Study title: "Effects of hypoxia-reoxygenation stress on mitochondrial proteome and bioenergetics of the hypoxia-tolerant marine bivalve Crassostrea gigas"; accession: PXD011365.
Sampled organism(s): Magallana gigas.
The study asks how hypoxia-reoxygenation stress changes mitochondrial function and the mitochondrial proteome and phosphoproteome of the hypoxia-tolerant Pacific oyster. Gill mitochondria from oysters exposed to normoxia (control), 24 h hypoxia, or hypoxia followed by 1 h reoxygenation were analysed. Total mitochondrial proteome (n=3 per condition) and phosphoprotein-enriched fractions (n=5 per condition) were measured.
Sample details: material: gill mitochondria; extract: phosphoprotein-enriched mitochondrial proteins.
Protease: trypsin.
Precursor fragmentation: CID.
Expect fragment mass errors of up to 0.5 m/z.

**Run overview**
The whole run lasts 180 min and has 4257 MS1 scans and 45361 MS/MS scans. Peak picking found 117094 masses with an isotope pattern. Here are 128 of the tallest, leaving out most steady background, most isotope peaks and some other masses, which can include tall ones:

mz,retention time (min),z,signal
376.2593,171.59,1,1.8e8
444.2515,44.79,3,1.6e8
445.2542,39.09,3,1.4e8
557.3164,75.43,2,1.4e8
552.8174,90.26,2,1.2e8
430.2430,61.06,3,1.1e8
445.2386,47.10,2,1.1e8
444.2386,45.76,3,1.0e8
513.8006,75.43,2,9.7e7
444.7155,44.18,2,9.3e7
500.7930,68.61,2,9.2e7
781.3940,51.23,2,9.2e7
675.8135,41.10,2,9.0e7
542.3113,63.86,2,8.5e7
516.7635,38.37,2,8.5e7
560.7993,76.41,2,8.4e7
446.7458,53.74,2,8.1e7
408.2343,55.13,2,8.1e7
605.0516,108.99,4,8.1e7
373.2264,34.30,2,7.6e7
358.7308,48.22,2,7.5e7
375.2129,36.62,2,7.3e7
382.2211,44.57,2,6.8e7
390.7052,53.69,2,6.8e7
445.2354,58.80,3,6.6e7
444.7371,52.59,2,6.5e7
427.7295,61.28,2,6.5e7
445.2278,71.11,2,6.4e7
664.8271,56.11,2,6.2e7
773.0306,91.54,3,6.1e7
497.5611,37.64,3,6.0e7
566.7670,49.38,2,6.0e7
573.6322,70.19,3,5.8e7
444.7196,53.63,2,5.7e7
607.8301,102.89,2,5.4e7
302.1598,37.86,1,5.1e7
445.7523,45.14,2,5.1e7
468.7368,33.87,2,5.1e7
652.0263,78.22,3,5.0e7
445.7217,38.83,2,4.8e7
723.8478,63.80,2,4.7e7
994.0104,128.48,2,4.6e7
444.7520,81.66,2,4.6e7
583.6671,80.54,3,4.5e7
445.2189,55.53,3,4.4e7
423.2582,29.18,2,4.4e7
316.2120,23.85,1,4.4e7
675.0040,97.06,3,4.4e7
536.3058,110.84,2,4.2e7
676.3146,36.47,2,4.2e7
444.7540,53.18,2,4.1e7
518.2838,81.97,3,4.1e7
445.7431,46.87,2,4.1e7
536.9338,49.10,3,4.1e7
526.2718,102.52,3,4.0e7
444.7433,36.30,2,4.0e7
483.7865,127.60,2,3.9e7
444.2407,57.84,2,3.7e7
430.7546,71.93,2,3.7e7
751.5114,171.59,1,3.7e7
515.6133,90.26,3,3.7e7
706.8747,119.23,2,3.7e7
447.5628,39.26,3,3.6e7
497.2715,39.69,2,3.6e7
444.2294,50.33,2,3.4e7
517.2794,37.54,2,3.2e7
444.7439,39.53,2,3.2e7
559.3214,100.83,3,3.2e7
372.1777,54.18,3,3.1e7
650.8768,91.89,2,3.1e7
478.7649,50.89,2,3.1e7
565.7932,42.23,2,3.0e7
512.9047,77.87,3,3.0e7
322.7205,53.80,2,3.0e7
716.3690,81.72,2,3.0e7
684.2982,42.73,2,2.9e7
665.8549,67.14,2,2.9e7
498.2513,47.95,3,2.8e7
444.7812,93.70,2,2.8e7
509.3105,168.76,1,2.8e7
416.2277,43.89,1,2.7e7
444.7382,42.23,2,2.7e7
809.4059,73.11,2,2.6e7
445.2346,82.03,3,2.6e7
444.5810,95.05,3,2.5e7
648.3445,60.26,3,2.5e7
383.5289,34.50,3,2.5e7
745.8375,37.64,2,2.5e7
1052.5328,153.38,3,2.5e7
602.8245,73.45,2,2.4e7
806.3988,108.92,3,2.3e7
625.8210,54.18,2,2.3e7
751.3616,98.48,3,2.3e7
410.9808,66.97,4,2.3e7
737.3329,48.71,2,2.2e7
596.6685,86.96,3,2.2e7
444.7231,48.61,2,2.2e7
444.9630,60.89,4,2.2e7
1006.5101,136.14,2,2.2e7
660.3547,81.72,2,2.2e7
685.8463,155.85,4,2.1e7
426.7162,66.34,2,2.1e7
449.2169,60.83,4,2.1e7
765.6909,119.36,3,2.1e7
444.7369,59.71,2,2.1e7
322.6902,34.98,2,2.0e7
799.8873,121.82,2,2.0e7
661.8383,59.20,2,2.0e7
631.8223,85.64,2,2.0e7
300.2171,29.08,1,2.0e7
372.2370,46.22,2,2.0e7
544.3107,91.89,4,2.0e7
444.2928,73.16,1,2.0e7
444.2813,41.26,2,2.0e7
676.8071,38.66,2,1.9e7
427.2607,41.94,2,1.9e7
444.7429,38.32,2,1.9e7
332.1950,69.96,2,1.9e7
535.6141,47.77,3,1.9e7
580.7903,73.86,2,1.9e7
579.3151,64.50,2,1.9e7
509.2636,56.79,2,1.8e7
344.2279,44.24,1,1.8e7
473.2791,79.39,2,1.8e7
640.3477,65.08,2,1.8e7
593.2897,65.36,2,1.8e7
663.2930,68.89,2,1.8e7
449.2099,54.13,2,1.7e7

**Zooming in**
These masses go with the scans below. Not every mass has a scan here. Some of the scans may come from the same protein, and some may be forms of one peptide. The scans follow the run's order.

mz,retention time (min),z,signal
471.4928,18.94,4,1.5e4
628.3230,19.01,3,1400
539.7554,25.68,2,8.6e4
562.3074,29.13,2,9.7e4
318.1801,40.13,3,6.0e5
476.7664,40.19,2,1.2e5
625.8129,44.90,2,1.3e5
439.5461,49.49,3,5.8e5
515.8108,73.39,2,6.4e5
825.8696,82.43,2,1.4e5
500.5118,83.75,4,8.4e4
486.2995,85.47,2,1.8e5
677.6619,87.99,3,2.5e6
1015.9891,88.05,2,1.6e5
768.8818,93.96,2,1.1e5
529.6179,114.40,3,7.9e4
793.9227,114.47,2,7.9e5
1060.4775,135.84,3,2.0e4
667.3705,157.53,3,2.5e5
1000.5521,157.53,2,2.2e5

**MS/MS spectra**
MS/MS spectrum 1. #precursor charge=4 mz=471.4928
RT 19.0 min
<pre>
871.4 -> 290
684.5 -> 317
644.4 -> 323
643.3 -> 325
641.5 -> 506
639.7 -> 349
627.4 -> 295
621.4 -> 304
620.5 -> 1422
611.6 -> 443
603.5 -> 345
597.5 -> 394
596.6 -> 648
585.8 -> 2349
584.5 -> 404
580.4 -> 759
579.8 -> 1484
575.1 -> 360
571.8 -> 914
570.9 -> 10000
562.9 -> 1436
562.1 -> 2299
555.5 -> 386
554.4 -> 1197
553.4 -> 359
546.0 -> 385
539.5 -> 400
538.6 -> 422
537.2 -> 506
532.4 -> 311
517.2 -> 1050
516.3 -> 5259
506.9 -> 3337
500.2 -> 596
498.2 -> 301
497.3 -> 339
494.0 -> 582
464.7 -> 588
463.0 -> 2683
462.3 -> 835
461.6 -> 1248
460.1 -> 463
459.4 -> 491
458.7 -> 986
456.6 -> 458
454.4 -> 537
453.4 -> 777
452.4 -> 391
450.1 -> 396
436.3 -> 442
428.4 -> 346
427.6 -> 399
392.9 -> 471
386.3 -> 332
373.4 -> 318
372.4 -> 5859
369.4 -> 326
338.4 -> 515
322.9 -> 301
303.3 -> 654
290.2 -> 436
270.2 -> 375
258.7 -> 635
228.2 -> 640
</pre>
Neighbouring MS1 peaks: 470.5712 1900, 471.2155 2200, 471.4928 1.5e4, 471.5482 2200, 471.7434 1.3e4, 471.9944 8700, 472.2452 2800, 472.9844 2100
Fragment assignments: 290.2: y2; 386.3: b3; 458.7: y8++; 506.9: y9++; 516.3: y4; 517.2: y4 M+1; 570.9: b10++; 585.8: y15+++; 620.5: b11++; 643.3: b5; 871.4: b7
Matches:
  KQEEKVEPGDVKPEDR	99%
From: Mitochondria-eating protein C-terminal domain-containing protein (A0A8W8KIX9, Magallana gigas)

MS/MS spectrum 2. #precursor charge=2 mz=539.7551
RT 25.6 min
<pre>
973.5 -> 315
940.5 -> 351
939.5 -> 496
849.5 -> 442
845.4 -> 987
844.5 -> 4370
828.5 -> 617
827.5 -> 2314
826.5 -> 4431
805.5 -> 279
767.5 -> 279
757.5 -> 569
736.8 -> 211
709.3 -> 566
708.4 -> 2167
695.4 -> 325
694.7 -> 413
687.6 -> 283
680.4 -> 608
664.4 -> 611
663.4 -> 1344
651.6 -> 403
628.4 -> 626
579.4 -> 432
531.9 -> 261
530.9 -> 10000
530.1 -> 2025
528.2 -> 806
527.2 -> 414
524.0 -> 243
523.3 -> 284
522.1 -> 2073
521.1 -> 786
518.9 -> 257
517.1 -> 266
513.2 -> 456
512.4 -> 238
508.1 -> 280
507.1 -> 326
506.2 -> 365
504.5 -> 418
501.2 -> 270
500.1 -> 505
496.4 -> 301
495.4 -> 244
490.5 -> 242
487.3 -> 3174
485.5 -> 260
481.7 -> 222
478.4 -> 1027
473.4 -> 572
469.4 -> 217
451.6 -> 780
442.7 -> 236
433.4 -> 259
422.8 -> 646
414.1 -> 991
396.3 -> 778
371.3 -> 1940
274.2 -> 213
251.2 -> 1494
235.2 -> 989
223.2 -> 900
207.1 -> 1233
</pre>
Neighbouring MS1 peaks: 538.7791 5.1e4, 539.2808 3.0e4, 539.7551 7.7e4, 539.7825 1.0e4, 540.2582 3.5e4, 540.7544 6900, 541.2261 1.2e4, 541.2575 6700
Fragment assignments: 207.1: a2; 235.2: b2; 274.2: y3; 371.3: y4; 487.3: b9++ or y9-H2O++; 530.9: precursor-H2O++; 579.4: b5; 628.4: y6; 680.4: a6; 708.4: b6; 709.3: b6 M+1; 757.5: y7; 805.5: b7; 826.5: y8-H2O; 844.5: y8; 845.4: y8 M+1
Matches:
  SFSEKEPPAS	99%
From: Ribosomal protein L19 (rpls, Q70MM2, Magallana gigas)

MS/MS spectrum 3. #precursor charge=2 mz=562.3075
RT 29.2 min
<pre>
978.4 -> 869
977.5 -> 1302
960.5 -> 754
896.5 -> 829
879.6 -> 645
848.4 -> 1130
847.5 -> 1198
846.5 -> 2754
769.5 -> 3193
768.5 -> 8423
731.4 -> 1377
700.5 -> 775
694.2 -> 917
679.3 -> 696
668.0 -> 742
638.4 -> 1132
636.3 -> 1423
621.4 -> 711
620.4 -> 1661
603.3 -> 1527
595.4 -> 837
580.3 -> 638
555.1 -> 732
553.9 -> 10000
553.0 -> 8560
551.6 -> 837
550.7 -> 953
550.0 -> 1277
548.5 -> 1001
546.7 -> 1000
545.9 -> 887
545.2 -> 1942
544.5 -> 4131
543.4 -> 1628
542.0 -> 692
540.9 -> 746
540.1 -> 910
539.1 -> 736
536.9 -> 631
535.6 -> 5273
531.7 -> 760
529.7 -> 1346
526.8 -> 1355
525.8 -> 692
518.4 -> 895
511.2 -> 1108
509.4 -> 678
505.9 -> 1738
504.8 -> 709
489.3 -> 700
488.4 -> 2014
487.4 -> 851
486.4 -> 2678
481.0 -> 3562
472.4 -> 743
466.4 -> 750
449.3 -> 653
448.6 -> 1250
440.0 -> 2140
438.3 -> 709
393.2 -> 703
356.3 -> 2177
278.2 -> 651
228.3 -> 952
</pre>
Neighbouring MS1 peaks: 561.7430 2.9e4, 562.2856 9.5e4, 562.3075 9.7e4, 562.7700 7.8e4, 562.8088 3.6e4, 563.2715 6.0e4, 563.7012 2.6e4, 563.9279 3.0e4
Fragment assignments: 228.3: b2; 356.3: b3; 486.4: y4; 487.4: y4 M+1; 505.9: y9++; 553.0: precursor-H2O++; 620.4: b6-H2O; 638.4: b6; 768.5: y7; 769.5: y7 M+1; 879.6: y8-NH3; 896.5: y8; 960.5: b9-NH3; 977.5: b9; 978.4: b9 M+1
Matches:
  INQPGQPLEK	98%
From: RHD domain-containing protein (A0A8W8IF18, Magallana gigas)

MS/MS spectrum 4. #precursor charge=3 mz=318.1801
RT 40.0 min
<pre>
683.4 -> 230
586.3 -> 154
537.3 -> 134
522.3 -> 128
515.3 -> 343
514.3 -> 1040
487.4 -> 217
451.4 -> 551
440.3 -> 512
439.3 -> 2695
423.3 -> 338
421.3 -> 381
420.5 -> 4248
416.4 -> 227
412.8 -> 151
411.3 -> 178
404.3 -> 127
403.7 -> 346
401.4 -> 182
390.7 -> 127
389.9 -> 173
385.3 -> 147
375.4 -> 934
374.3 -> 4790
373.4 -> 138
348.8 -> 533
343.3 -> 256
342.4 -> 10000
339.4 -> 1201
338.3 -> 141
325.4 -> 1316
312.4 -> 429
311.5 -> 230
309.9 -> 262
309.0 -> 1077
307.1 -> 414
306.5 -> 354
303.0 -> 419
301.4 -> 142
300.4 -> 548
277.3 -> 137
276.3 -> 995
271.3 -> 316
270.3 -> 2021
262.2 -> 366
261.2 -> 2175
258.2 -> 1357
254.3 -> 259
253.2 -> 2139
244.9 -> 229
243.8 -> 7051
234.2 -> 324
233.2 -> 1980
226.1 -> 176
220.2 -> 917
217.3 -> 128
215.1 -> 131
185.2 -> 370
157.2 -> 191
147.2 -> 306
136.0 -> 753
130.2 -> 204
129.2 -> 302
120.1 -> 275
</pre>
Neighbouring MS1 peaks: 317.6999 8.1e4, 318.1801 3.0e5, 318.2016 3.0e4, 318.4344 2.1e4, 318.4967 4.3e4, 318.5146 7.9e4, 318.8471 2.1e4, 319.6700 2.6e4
Fragment assignments: 120.1: immonium F; 129.2: y1-H2O; 147.2: y1; 220.2: y3++; 253.2: b2-NH3; 258.2: y2-H2O or b4++; 270.3: b2; 276.3: y2; 339.4: b5++ or a3; 342.4: y5++; 420.5: y6++; 439.3: y3; 440.3: y3 M+1; 514.3: b4; 515.3: b4 M+1; 683.4: y5
Matches:
  LRPFYEK	99%
From: 40S ribosomal protein S6 (A0A8W8I4X4, Magallana gigas)

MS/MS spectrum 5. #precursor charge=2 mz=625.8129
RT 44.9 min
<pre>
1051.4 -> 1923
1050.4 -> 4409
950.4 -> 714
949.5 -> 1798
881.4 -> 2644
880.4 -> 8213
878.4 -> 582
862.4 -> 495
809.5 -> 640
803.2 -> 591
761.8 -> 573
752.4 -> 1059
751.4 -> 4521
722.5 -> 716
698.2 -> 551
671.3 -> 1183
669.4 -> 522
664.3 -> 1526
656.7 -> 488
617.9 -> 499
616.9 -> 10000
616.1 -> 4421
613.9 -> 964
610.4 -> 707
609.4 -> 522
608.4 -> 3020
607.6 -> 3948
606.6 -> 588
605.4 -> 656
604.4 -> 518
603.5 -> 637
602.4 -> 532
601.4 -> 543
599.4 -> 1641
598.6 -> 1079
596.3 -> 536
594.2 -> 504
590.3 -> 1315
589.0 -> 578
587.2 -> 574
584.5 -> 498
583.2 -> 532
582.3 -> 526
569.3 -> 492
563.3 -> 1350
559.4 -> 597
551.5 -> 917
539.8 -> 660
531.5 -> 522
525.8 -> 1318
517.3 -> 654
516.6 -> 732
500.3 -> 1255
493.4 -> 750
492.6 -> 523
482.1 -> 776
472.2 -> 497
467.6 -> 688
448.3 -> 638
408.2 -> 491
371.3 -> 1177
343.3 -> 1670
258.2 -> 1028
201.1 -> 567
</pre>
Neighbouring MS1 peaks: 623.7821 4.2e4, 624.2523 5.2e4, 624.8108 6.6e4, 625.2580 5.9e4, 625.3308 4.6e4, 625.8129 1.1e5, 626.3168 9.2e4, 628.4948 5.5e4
Fragment assignments: 201.1: b2; 258.2: b3; 343.3: a4; 371.3: b4; 448.3: y4; 472.2: a5; 500.3: b5; 525.8: y10++; 563.3: y5; 569.3: b6-H2O; 582.3: y11++; 587.2: b6; 616.9: precursor-H2O++; 664.3: y6; 751.4: y7; 752.4: y7 M+1; 803.2: b8; 862.4: y8-H2O; 880.4: y8; 881.4: y8 M+1; 1050.4: y10; 1051.4: y10 M+1
Matches:
  SIGIESTDTATR	99%
From: Thrombospondin type-1 domain-containing protein 7B (CGI_10016673, K1PYH3, Magallana gigas)

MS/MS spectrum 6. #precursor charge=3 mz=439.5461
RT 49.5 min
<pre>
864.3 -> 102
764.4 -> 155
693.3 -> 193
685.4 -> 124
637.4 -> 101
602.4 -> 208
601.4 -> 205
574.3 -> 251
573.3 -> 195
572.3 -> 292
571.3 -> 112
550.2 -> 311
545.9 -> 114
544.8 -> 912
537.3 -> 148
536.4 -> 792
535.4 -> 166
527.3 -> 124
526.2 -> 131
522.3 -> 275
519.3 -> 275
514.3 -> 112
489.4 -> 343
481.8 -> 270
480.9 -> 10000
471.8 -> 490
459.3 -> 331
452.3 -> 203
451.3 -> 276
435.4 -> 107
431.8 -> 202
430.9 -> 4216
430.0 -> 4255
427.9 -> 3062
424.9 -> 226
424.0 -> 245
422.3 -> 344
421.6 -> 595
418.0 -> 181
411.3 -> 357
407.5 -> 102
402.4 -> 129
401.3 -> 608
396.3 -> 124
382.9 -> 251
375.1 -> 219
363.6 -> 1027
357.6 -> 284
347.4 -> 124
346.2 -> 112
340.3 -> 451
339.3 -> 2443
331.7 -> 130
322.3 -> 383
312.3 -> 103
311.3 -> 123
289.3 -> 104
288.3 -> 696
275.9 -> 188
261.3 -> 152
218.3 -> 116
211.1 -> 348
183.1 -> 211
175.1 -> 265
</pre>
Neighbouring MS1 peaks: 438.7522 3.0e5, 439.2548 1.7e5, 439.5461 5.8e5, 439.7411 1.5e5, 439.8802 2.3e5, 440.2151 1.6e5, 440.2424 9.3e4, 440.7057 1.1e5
Fragment assignments: 175.1: y1; 211.1: b2-H2O; 322.3: y2; 339.3: b3-H2O; 363.6: y9+++; 480.9: y8++; 544.8: y9++; 550.2: y4
Matches:
  EVQGHESDLFR	99%
From: Actin-modulator (A0A8W8LLG6, Magallana gigas)

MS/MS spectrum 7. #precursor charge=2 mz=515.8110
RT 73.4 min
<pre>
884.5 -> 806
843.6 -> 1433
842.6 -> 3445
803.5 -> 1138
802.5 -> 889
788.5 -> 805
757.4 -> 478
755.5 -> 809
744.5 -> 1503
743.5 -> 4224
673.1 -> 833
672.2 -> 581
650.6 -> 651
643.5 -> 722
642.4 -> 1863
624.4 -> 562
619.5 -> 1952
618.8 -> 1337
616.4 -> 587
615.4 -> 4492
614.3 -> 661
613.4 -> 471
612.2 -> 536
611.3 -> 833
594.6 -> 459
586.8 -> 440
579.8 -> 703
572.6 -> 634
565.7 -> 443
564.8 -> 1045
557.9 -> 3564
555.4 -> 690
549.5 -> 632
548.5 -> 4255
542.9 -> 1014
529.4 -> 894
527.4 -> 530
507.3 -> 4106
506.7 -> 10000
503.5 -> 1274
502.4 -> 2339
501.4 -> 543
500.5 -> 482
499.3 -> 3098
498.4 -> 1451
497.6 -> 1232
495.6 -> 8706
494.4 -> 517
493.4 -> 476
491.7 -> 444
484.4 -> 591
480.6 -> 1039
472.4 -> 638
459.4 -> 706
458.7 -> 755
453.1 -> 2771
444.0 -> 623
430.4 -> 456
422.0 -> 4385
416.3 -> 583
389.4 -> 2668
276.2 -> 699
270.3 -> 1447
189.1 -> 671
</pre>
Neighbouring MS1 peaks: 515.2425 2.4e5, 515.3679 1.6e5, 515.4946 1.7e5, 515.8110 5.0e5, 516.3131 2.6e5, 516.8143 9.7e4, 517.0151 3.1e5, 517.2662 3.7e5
Fragment assignments: 189.1: b2; 270.3: b3-H2O; 276.2: y2; 389.4: y3; 416.3: b4; 422.0: y7++; 472.4: y8++; 484.4: y4-H2O; 501.4: a5; 502.4: y4; 506.7: precursor-H2O++; 529.4: b5; 615.4: y5; 616.4: y5 M+1; 624.4: b6-H2O; 642.4: b6; 643.5: b6 M+1; 743.5: y6; 744.5: y6 M+1; 755.5: b7; 842.6: y7; 843.6: y7 M+1; 884.5: b8
Matches:
  STVQLLLEK	50%
  STVQILLEK	50%
From: Ankyrin-1 (CGI_10002629, K1Q070, Magallana gigas)

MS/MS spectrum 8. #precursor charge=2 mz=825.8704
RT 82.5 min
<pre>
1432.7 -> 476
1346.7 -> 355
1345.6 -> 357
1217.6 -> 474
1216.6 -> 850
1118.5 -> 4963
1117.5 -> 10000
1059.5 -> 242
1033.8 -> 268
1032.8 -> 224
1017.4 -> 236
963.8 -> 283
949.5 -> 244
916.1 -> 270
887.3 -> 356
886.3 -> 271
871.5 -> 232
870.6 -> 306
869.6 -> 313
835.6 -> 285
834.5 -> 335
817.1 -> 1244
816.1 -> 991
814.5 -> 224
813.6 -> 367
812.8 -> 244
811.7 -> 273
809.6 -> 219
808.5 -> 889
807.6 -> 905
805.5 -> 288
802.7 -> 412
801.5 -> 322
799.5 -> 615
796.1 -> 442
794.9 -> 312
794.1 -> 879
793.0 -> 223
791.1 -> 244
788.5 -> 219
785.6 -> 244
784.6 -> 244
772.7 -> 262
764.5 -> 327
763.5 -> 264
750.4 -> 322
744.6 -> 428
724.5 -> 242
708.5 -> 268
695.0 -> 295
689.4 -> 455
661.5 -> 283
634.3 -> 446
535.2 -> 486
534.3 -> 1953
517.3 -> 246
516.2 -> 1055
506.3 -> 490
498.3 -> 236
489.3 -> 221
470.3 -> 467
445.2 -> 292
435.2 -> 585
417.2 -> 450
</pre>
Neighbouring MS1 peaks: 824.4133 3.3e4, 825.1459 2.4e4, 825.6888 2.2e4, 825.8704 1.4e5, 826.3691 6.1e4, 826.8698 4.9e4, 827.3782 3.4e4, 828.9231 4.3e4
Fragment assignments: 417.2: b4-H2O; 435.2: b4; 445.2: y3-NH3; 506.3: a5; 516.2: b5-H2O; 534.3: b5; 535.2: b5 M+1; 634.3: y5; 817.1: precursor-H2O++; 834.5: y7; 886.3: b9-H2O; 949.5: y8; 1017.4: b10; 1117.5: y10; 1118.5: y10 M+1; 1216.6: y11; 1217.6: y11 M+1; 1345.6: y12; 1346.7: y12 M+1; 1432.7: y13
Matches:
  M[Oxidation]ASEVPADSLGDEWK	99%
From: 40S ribosomal protein S6 (A0A8W8I4X4, Magallana gigas)

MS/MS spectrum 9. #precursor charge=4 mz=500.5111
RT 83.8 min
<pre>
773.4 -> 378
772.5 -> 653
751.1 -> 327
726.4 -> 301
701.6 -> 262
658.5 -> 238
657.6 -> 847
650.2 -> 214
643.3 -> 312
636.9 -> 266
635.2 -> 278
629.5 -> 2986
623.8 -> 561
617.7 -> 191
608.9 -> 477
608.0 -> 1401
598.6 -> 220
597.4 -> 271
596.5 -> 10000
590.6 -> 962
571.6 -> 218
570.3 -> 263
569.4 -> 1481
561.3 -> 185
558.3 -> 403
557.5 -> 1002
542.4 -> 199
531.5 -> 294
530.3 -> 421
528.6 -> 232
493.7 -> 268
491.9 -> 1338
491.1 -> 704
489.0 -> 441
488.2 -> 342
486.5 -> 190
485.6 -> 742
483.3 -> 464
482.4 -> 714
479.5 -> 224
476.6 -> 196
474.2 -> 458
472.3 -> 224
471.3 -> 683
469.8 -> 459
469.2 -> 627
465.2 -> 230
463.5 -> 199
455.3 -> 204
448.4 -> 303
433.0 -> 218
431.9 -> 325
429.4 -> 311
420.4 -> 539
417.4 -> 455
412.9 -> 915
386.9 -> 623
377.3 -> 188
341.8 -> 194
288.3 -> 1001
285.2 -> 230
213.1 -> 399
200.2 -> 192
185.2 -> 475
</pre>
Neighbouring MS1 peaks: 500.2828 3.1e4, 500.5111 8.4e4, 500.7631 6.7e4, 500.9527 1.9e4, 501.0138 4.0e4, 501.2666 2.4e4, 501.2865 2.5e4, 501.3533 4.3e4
Fragment assignments: 185.2: a2; 213.1: b2; 412.9: y7++; 569.4: y4 or y10++; 590.6: y15-H2O+++ or y15-NH3+++; 596.5: y15+++; 629.5: y16+++
Matches:
  IVDKNYEEAIAALQHER	99%
From: Bicaudal D-like protein 2 (CGI_10026552, K1QW70, Magallana gigas)

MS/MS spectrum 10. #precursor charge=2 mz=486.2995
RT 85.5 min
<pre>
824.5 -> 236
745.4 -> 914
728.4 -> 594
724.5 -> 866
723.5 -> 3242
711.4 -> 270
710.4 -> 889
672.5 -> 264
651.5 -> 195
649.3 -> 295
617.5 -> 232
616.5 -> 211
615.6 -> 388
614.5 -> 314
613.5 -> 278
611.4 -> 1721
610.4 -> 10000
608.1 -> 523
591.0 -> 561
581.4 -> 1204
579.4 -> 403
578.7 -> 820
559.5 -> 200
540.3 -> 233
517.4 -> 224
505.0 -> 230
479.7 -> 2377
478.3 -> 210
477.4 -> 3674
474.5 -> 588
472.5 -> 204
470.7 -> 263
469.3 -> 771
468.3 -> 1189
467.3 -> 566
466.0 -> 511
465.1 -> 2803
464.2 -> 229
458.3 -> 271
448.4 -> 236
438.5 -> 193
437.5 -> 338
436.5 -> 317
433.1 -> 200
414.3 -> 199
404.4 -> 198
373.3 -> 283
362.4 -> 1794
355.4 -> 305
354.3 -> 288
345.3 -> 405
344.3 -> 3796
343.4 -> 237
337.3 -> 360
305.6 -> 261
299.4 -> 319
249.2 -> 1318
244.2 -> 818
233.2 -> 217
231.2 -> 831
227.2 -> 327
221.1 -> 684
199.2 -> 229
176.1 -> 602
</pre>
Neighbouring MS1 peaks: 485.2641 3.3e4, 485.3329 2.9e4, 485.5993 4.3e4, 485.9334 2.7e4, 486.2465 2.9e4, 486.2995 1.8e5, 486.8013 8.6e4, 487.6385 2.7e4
Fragment assignments: 221.1: a2; 227.2: y2-NH3; 231.2: b2-H2O; 244.2: y2; 249.2: b2; 344.3: b3-H2O; 362.4: y7++ or b3; 414.3: y4; 477.4: precursor-H2O++; 540.3: b5-H2O; 610.4: y6; 710.4: b7-H2O; 711.4: b7-H2O M+1; 723.5: y7; 724.5: y7 M+1; 728.4: b7; 824.5: y8
Matches:
  FTIPVAVPK	99%
From: chitin synthase (A0A8W8NUJ1, Magallana gigas)

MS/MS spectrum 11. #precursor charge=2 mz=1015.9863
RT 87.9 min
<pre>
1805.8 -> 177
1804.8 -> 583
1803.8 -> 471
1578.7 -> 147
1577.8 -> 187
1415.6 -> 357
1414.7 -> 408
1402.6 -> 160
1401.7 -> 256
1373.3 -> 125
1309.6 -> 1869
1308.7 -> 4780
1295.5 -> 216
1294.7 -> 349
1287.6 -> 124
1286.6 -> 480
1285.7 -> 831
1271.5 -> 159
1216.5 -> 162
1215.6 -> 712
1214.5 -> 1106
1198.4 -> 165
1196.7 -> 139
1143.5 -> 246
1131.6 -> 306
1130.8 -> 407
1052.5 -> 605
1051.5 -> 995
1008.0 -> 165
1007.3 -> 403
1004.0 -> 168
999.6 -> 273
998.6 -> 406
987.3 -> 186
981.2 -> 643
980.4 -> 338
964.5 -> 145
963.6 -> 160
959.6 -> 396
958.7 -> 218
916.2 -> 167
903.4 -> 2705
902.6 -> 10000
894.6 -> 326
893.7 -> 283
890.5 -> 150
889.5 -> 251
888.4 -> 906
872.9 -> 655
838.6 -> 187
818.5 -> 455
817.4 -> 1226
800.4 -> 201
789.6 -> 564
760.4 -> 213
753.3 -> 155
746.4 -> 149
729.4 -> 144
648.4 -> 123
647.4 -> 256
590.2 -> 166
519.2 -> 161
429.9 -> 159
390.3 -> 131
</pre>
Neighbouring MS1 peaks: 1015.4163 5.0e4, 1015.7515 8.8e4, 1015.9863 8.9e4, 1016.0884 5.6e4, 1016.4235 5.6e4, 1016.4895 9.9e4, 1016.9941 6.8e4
Fragment assignments: 647.4: y5; 648.4: y5 M+1; 760.4: y6; 789.6: y13++; 817.4: y7 or b7; 888.4: y8; 889.5: y8 M+1; 902.6: y15++; 980.4: b8; 1051.5: y9; 1052.5: y9 M+1; 1143.5: b9; 1214.5: b10 or y10; 1271.5: b11; 1285.7: y11; 1286.6: y11 M+1; 1414.7: y12; 1415.6: y12 M+1; 1803.8: y15; 1804.8: y15 M+1
Matches:
  NLPEYEAYYAGLNEEKK	99%
From: Cytochrome b-c1 complex subunit 8 (A0A8W8MVG7, Magallana gigas)

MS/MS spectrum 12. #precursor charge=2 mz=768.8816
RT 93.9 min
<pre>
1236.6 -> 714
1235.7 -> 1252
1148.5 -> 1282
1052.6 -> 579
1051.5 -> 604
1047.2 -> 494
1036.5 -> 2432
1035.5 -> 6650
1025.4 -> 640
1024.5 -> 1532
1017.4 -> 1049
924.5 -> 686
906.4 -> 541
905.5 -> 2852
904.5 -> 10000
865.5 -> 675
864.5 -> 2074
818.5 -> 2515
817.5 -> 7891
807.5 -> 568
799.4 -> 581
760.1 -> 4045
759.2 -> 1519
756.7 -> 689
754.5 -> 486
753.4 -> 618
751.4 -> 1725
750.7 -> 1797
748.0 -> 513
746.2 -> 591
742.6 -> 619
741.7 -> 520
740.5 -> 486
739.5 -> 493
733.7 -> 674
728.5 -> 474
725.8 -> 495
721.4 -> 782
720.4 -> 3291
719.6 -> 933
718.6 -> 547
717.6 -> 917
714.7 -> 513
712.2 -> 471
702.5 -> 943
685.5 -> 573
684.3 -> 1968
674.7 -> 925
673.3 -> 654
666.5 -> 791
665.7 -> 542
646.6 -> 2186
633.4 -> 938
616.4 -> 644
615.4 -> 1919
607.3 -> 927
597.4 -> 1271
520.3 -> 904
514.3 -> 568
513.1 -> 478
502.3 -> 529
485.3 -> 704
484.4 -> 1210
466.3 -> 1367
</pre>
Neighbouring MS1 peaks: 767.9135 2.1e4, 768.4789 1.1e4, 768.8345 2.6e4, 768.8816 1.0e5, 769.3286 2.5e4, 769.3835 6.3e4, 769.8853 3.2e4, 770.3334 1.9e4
Fragment assignments: 484.4: b5-H2O; 520.3: y4; 607.3: y5; 615.4: b6-H2O; 633.4: b6; 702.5: b7-H2O or y6-H2O; 720.4: y6 or b7; 760.1: precursor-H2O++; 817.5: y7; 818.5: y7 M+1; 904.5: y8; 905.5: y8 M+1; 1035.5: y9; 1036.5: y9 M+1; 1148.5: y10; 1235.7: y11; 1236.6: y11 M+1
Matches:
  TSISLMSPLSSEER	99%
From: chitin synthase (A0A8W8NUJ1, Magallana gigas)

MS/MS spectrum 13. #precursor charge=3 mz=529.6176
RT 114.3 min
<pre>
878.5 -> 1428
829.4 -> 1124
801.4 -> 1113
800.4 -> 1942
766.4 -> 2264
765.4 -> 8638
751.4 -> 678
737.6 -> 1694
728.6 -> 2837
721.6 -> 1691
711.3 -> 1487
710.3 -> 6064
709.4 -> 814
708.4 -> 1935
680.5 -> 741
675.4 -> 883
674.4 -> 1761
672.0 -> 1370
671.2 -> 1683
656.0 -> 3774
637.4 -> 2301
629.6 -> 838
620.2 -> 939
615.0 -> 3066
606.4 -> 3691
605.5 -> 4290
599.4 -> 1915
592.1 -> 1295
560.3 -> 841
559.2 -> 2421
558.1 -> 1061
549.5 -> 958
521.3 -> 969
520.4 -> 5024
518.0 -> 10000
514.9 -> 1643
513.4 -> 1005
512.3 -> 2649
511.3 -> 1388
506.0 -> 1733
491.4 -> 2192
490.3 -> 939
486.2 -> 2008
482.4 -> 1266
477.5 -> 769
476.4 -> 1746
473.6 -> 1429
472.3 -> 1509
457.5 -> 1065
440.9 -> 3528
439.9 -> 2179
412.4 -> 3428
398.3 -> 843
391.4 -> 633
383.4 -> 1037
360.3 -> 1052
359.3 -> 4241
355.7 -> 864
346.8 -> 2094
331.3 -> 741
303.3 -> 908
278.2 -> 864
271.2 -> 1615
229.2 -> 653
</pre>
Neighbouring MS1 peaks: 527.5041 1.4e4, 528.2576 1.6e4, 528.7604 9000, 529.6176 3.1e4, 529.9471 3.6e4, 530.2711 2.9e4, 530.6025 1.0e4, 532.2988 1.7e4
Fragment assignments: 359.3: y3; 360.3: y3 M+1; 457.5: b8++; 472.3: y4; 514.9: b9++; 559.2: y5; 560.3: y5 M+1; 615.0: b11++; 629.6: y11++; 674.4: y6; 675.4: y6 M+1; 737.6: y13++; 800.4: b7; 801.4: b7 M+1
Matches:
  [Acetyl]-ADTDKLNIDSIIAR	99%
From: Serine/threonine-protein phosphatase (CGI_10013946, K1PXG6, Magallana gigas)

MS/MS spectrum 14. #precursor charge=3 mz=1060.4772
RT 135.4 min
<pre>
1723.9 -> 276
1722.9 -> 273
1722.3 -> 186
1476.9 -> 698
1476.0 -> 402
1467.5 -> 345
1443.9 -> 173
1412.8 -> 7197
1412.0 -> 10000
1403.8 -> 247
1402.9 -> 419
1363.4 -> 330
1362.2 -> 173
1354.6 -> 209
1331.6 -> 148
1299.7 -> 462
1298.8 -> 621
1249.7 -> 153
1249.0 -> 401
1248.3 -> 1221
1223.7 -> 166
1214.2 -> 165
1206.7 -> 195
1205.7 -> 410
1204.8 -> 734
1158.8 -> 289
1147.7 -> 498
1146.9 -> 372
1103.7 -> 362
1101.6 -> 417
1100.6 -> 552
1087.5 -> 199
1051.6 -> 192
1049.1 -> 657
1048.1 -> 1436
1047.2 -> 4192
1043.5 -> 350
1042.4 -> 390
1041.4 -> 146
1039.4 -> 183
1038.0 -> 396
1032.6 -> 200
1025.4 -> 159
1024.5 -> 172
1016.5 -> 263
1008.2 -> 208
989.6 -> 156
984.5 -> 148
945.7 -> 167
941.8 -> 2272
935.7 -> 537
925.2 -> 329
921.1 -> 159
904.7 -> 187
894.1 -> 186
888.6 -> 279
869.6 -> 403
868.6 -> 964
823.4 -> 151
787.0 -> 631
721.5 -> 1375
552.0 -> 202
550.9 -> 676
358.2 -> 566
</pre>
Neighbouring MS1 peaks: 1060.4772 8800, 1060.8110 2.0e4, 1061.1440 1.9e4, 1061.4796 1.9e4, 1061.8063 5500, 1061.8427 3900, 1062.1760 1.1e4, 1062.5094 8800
Fragment assignments: 358.2: b3; 550.9: y9++; 721.5: y12++; 787.0: y13++; 868.6: y14++; 888.6: y7; 925.2: y15++; 941.8: y24+++; 1038.0: y17-H2O++; 1047.2: y17++; 1087.5: b10; 1100.6: y9; 1101.6: y9 M+1; 1103.7: y18++; 1204.8: y20++; 1248.3: y21++; 1298.8: y22++; 1331.6: b12; 1363.4: y23++; 1412.0: y24++
Matches:
  NNEPETSDSIPFIYMPEDPDPDRIMEK	99%
From: RHD domain-containing protein (A0A8W8IF18, Magallana gigas)

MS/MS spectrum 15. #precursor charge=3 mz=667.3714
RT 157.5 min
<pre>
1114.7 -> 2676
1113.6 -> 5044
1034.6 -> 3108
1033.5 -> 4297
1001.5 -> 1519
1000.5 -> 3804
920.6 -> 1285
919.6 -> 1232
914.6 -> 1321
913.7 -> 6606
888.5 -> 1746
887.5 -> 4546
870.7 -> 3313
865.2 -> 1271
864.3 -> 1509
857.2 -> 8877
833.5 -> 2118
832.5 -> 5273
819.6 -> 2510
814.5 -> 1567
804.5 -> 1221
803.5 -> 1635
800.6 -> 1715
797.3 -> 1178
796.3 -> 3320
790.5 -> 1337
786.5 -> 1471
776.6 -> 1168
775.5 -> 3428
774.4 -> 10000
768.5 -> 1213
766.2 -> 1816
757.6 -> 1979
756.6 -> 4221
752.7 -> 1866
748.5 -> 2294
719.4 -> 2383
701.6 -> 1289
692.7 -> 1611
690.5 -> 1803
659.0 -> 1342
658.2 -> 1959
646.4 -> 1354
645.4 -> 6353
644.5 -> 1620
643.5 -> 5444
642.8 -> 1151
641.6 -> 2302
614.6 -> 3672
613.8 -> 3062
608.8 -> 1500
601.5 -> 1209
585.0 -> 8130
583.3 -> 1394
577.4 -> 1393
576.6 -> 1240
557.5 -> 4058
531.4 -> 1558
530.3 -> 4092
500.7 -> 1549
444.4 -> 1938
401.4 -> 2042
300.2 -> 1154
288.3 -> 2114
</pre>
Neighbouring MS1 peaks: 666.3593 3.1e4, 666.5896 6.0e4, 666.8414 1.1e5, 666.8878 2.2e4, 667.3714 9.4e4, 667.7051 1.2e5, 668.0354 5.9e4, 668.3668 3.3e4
Fragment assignments: 288.3: y2; 401.4: y3; 444.4: y7++; 500.7: y8++ or b9++; 530.3: y4; 531.4: y4 M+1; 557.5: b10++; 585.0: y10++; 613.8: b11++; 641.6: y11++; 645.4: y5; 646.4: y5 M+1; 719.4: b6; 756.6: y13++; 774.4: y6; 775.5: y6 M+1; 800.6: b14++; 832.5: b7; 833.5: b7 M+1; 857.2: b15++; 870.7: y15++; 887.5: y7; 888.5: y7 M+1; 913.7: b16++; 1000.5: y8 or b9; 1113.6: b10; 1114.7: b10 M+1
Matches:
  LFIDTELPALIEDEIIR	99%
From: Mitochondria-eating protein C-terminal domain-containing protein (A0A8W8KIX9, Magallana gigas)

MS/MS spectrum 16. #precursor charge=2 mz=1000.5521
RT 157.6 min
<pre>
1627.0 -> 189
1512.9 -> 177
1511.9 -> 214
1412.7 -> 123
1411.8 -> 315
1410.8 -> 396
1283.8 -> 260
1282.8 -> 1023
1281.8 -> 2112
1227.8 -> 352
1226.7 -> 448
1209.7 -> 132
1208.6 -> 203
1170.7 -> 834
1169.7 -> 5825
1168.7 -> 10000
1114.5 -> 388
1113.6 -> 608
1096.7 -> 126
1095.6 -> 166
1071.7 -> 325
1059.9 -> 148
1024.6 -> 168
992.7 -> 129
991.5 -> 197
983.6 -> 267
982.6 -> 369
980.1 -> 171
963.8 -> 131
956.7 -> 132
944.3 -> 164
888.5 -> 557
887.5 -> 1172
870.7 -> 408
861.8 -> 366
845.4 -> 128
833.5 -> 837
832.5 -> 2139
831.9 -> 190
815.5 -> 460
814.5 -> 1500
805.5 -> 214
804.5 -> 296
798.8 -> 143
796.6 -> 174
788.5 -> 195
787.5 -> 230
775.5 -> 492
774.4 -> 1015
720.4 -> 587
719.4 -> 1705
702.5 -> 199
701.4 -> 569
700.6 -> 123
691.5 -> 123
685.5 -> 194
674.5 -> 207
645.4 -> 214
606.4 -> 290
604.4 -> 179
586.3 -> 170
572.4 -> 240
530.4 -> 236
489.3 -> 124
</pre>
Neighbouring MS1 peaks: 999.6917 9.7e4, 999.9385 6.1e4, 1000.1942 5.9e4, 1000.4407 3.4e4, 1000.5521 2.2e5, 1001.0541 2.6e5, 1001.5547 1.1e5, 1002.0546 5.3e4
Same neutral mass as scan 15, at another charge and at about the same time. The peaks in common include that scan's b6, b7, b10, y4, y5, y6, y7 and y15++.
Fragment assignments: 530.4: y4; 572.4: b5-H2O; 645.4: y5; 701.4: b6-H2O; 702.5: b6-H2O M+1; 719.4: b6; 720.4: b6 M+1; 774.4: y6; 775.5: y6 M+1; 804.5: a7; 814.5: b7-H2O; 832.5: b7; 833.5: b7 M+1; 870.7: y15++; 887.5: y7; 888.5: y7 M+1; 1071.7: y9; 1095.6: b10-H2O; 1096.7: b10-H2O M+1; 1113.6: b10; 1114.5: b10 M+1; 1168.7: y10; 1169.7: y10 M+1; 1208.6: b11-H2O; 1209.7: b11-H2O M+1; 1226.7: b11; 1227.8: b11 M+1; 1281.8: y11; 1282.8: y11 M+1; 1410.8: y12; 1411.8: y12 M+1; 1511.9: y13; 1512.9: y13 M+1
Matches:
  LFIDTELPALIEDEIIR	99%
From: Mitochondria-eating protein C-terminal domain-containing protein (A0A8W8KIX9, Magallana gigas)

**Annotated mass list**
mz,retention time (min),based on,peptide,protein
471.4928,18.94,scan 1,KQEEKVEPGDVKPEDR,Mitochondria-eating protein C-terminal domain-containing protein (A0A8W8KIX9)
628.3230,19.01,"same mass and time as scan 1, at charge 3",KQEEKVEPGDVKPEDR,Mitochondria-eating protein C-terminal domain-containing protein (A0A8W8KIX9)
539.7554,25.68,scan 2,SFSEKEPPAS,rpls
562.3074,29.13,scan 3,INQPGQPLEK,RHD domain-containing protein (A0A8W8IF18)
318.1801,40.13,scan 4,LRPFYEK,40S ribosomal protein S6 (A0A8W8I4X4)
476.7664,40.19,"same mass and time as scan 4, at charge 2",LRPFYEK,40S ribosomal protein S6 (A0A8W8I4X4)
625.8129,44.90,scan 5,SIGIESTDTATR,Thrombospondin type-1 domain-containing protein 7B (K1PYH3)
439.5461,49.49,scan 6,EVQGHESDLFR,Actin-modulator (A0A8W8LLG6)
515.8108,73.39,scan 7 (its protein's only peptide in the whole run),STVQLLLEK (I or L uncertain),Ankyrin-1 (K1Q070) (rests on one peptide)
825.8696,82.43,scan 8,M[Oxidation]ASEVPADSLGDEWK,40S ribosomal protein S6 (A0A8W8I4X4)
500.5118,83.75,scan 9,IVDKNYEEAIAALQHER,Bicaudal D-like protein 2 (K1QW70)
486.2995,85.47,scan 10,FTIPVAVPK,chitin synthase (A0A8W8NUJ1)
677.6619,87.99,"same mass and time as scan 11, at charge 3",NLPEYEAYYAGLNEEKK,Cytochrome b-c1 complex subunit 8 (A0A8W8MVG7)
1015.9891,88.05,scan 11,NLPEYEAYYAGLNEEKK,Cytochrome b-c1 complex subunit 8 (A0A8W8MVG7)
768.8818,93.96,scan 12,TSISLMSPLSSEER,chitin synthase (A0A8W8NUJ1)
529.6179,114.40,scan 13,[Acetyl]-ADTDKLNIDSIIAR,Serine/threonine-protein phosphatase (K1PXG6)
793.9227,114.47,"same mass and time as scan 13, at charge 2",[Acetyl]-ADTDKLNIDSIIAR,Serine/threonine-protein phosphatase (K1PXG6)
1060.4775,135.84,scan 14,NNEPETSDSIPFIYMPEDPDPDRIMEK,RHD domain-containing protein (A0A8W8IF18)
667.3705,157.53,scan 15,LFIDTELPALIEDEIIR,Mitochondria-eating protein C-terminal domain-containing protein (A0A8W8KIX9)
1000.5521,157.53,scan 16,LFIDTELPALIEDEIIR,Mitochondria-eating protein C-terminal domain-containing protein (A0A8W8KIX9)

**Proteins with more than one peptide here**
- Scans 1, 15 and 16: 2 peptides of Mitochondria-eating protein C-terminal domain-containing protein (A0A8W8KIX9, Magallana gigas). These scans cover residues 642-657 and 690-706 of its 789 residues.
- Scans 3 and 14: 2 peptides of RHD domain-containing protein (A0A8W8IF18, Magallana gigas). These scans cover residues 394-420 and 547-556 of its 663 residues.
- Scans 4 and 8: 2 peptides of 40S ribosomal protein S6 (A0A8W8I4X4, Magallana gigas). These scans cover residues 24-30 and 32-46 of its 264 residues.
- Scans 10 and 12: 2 peptides of chitin synthase (A0A8W8NUJ1, Magallana gigas). These scans cover residues 1140-1148 and 1354-1367 of its 1383 residues.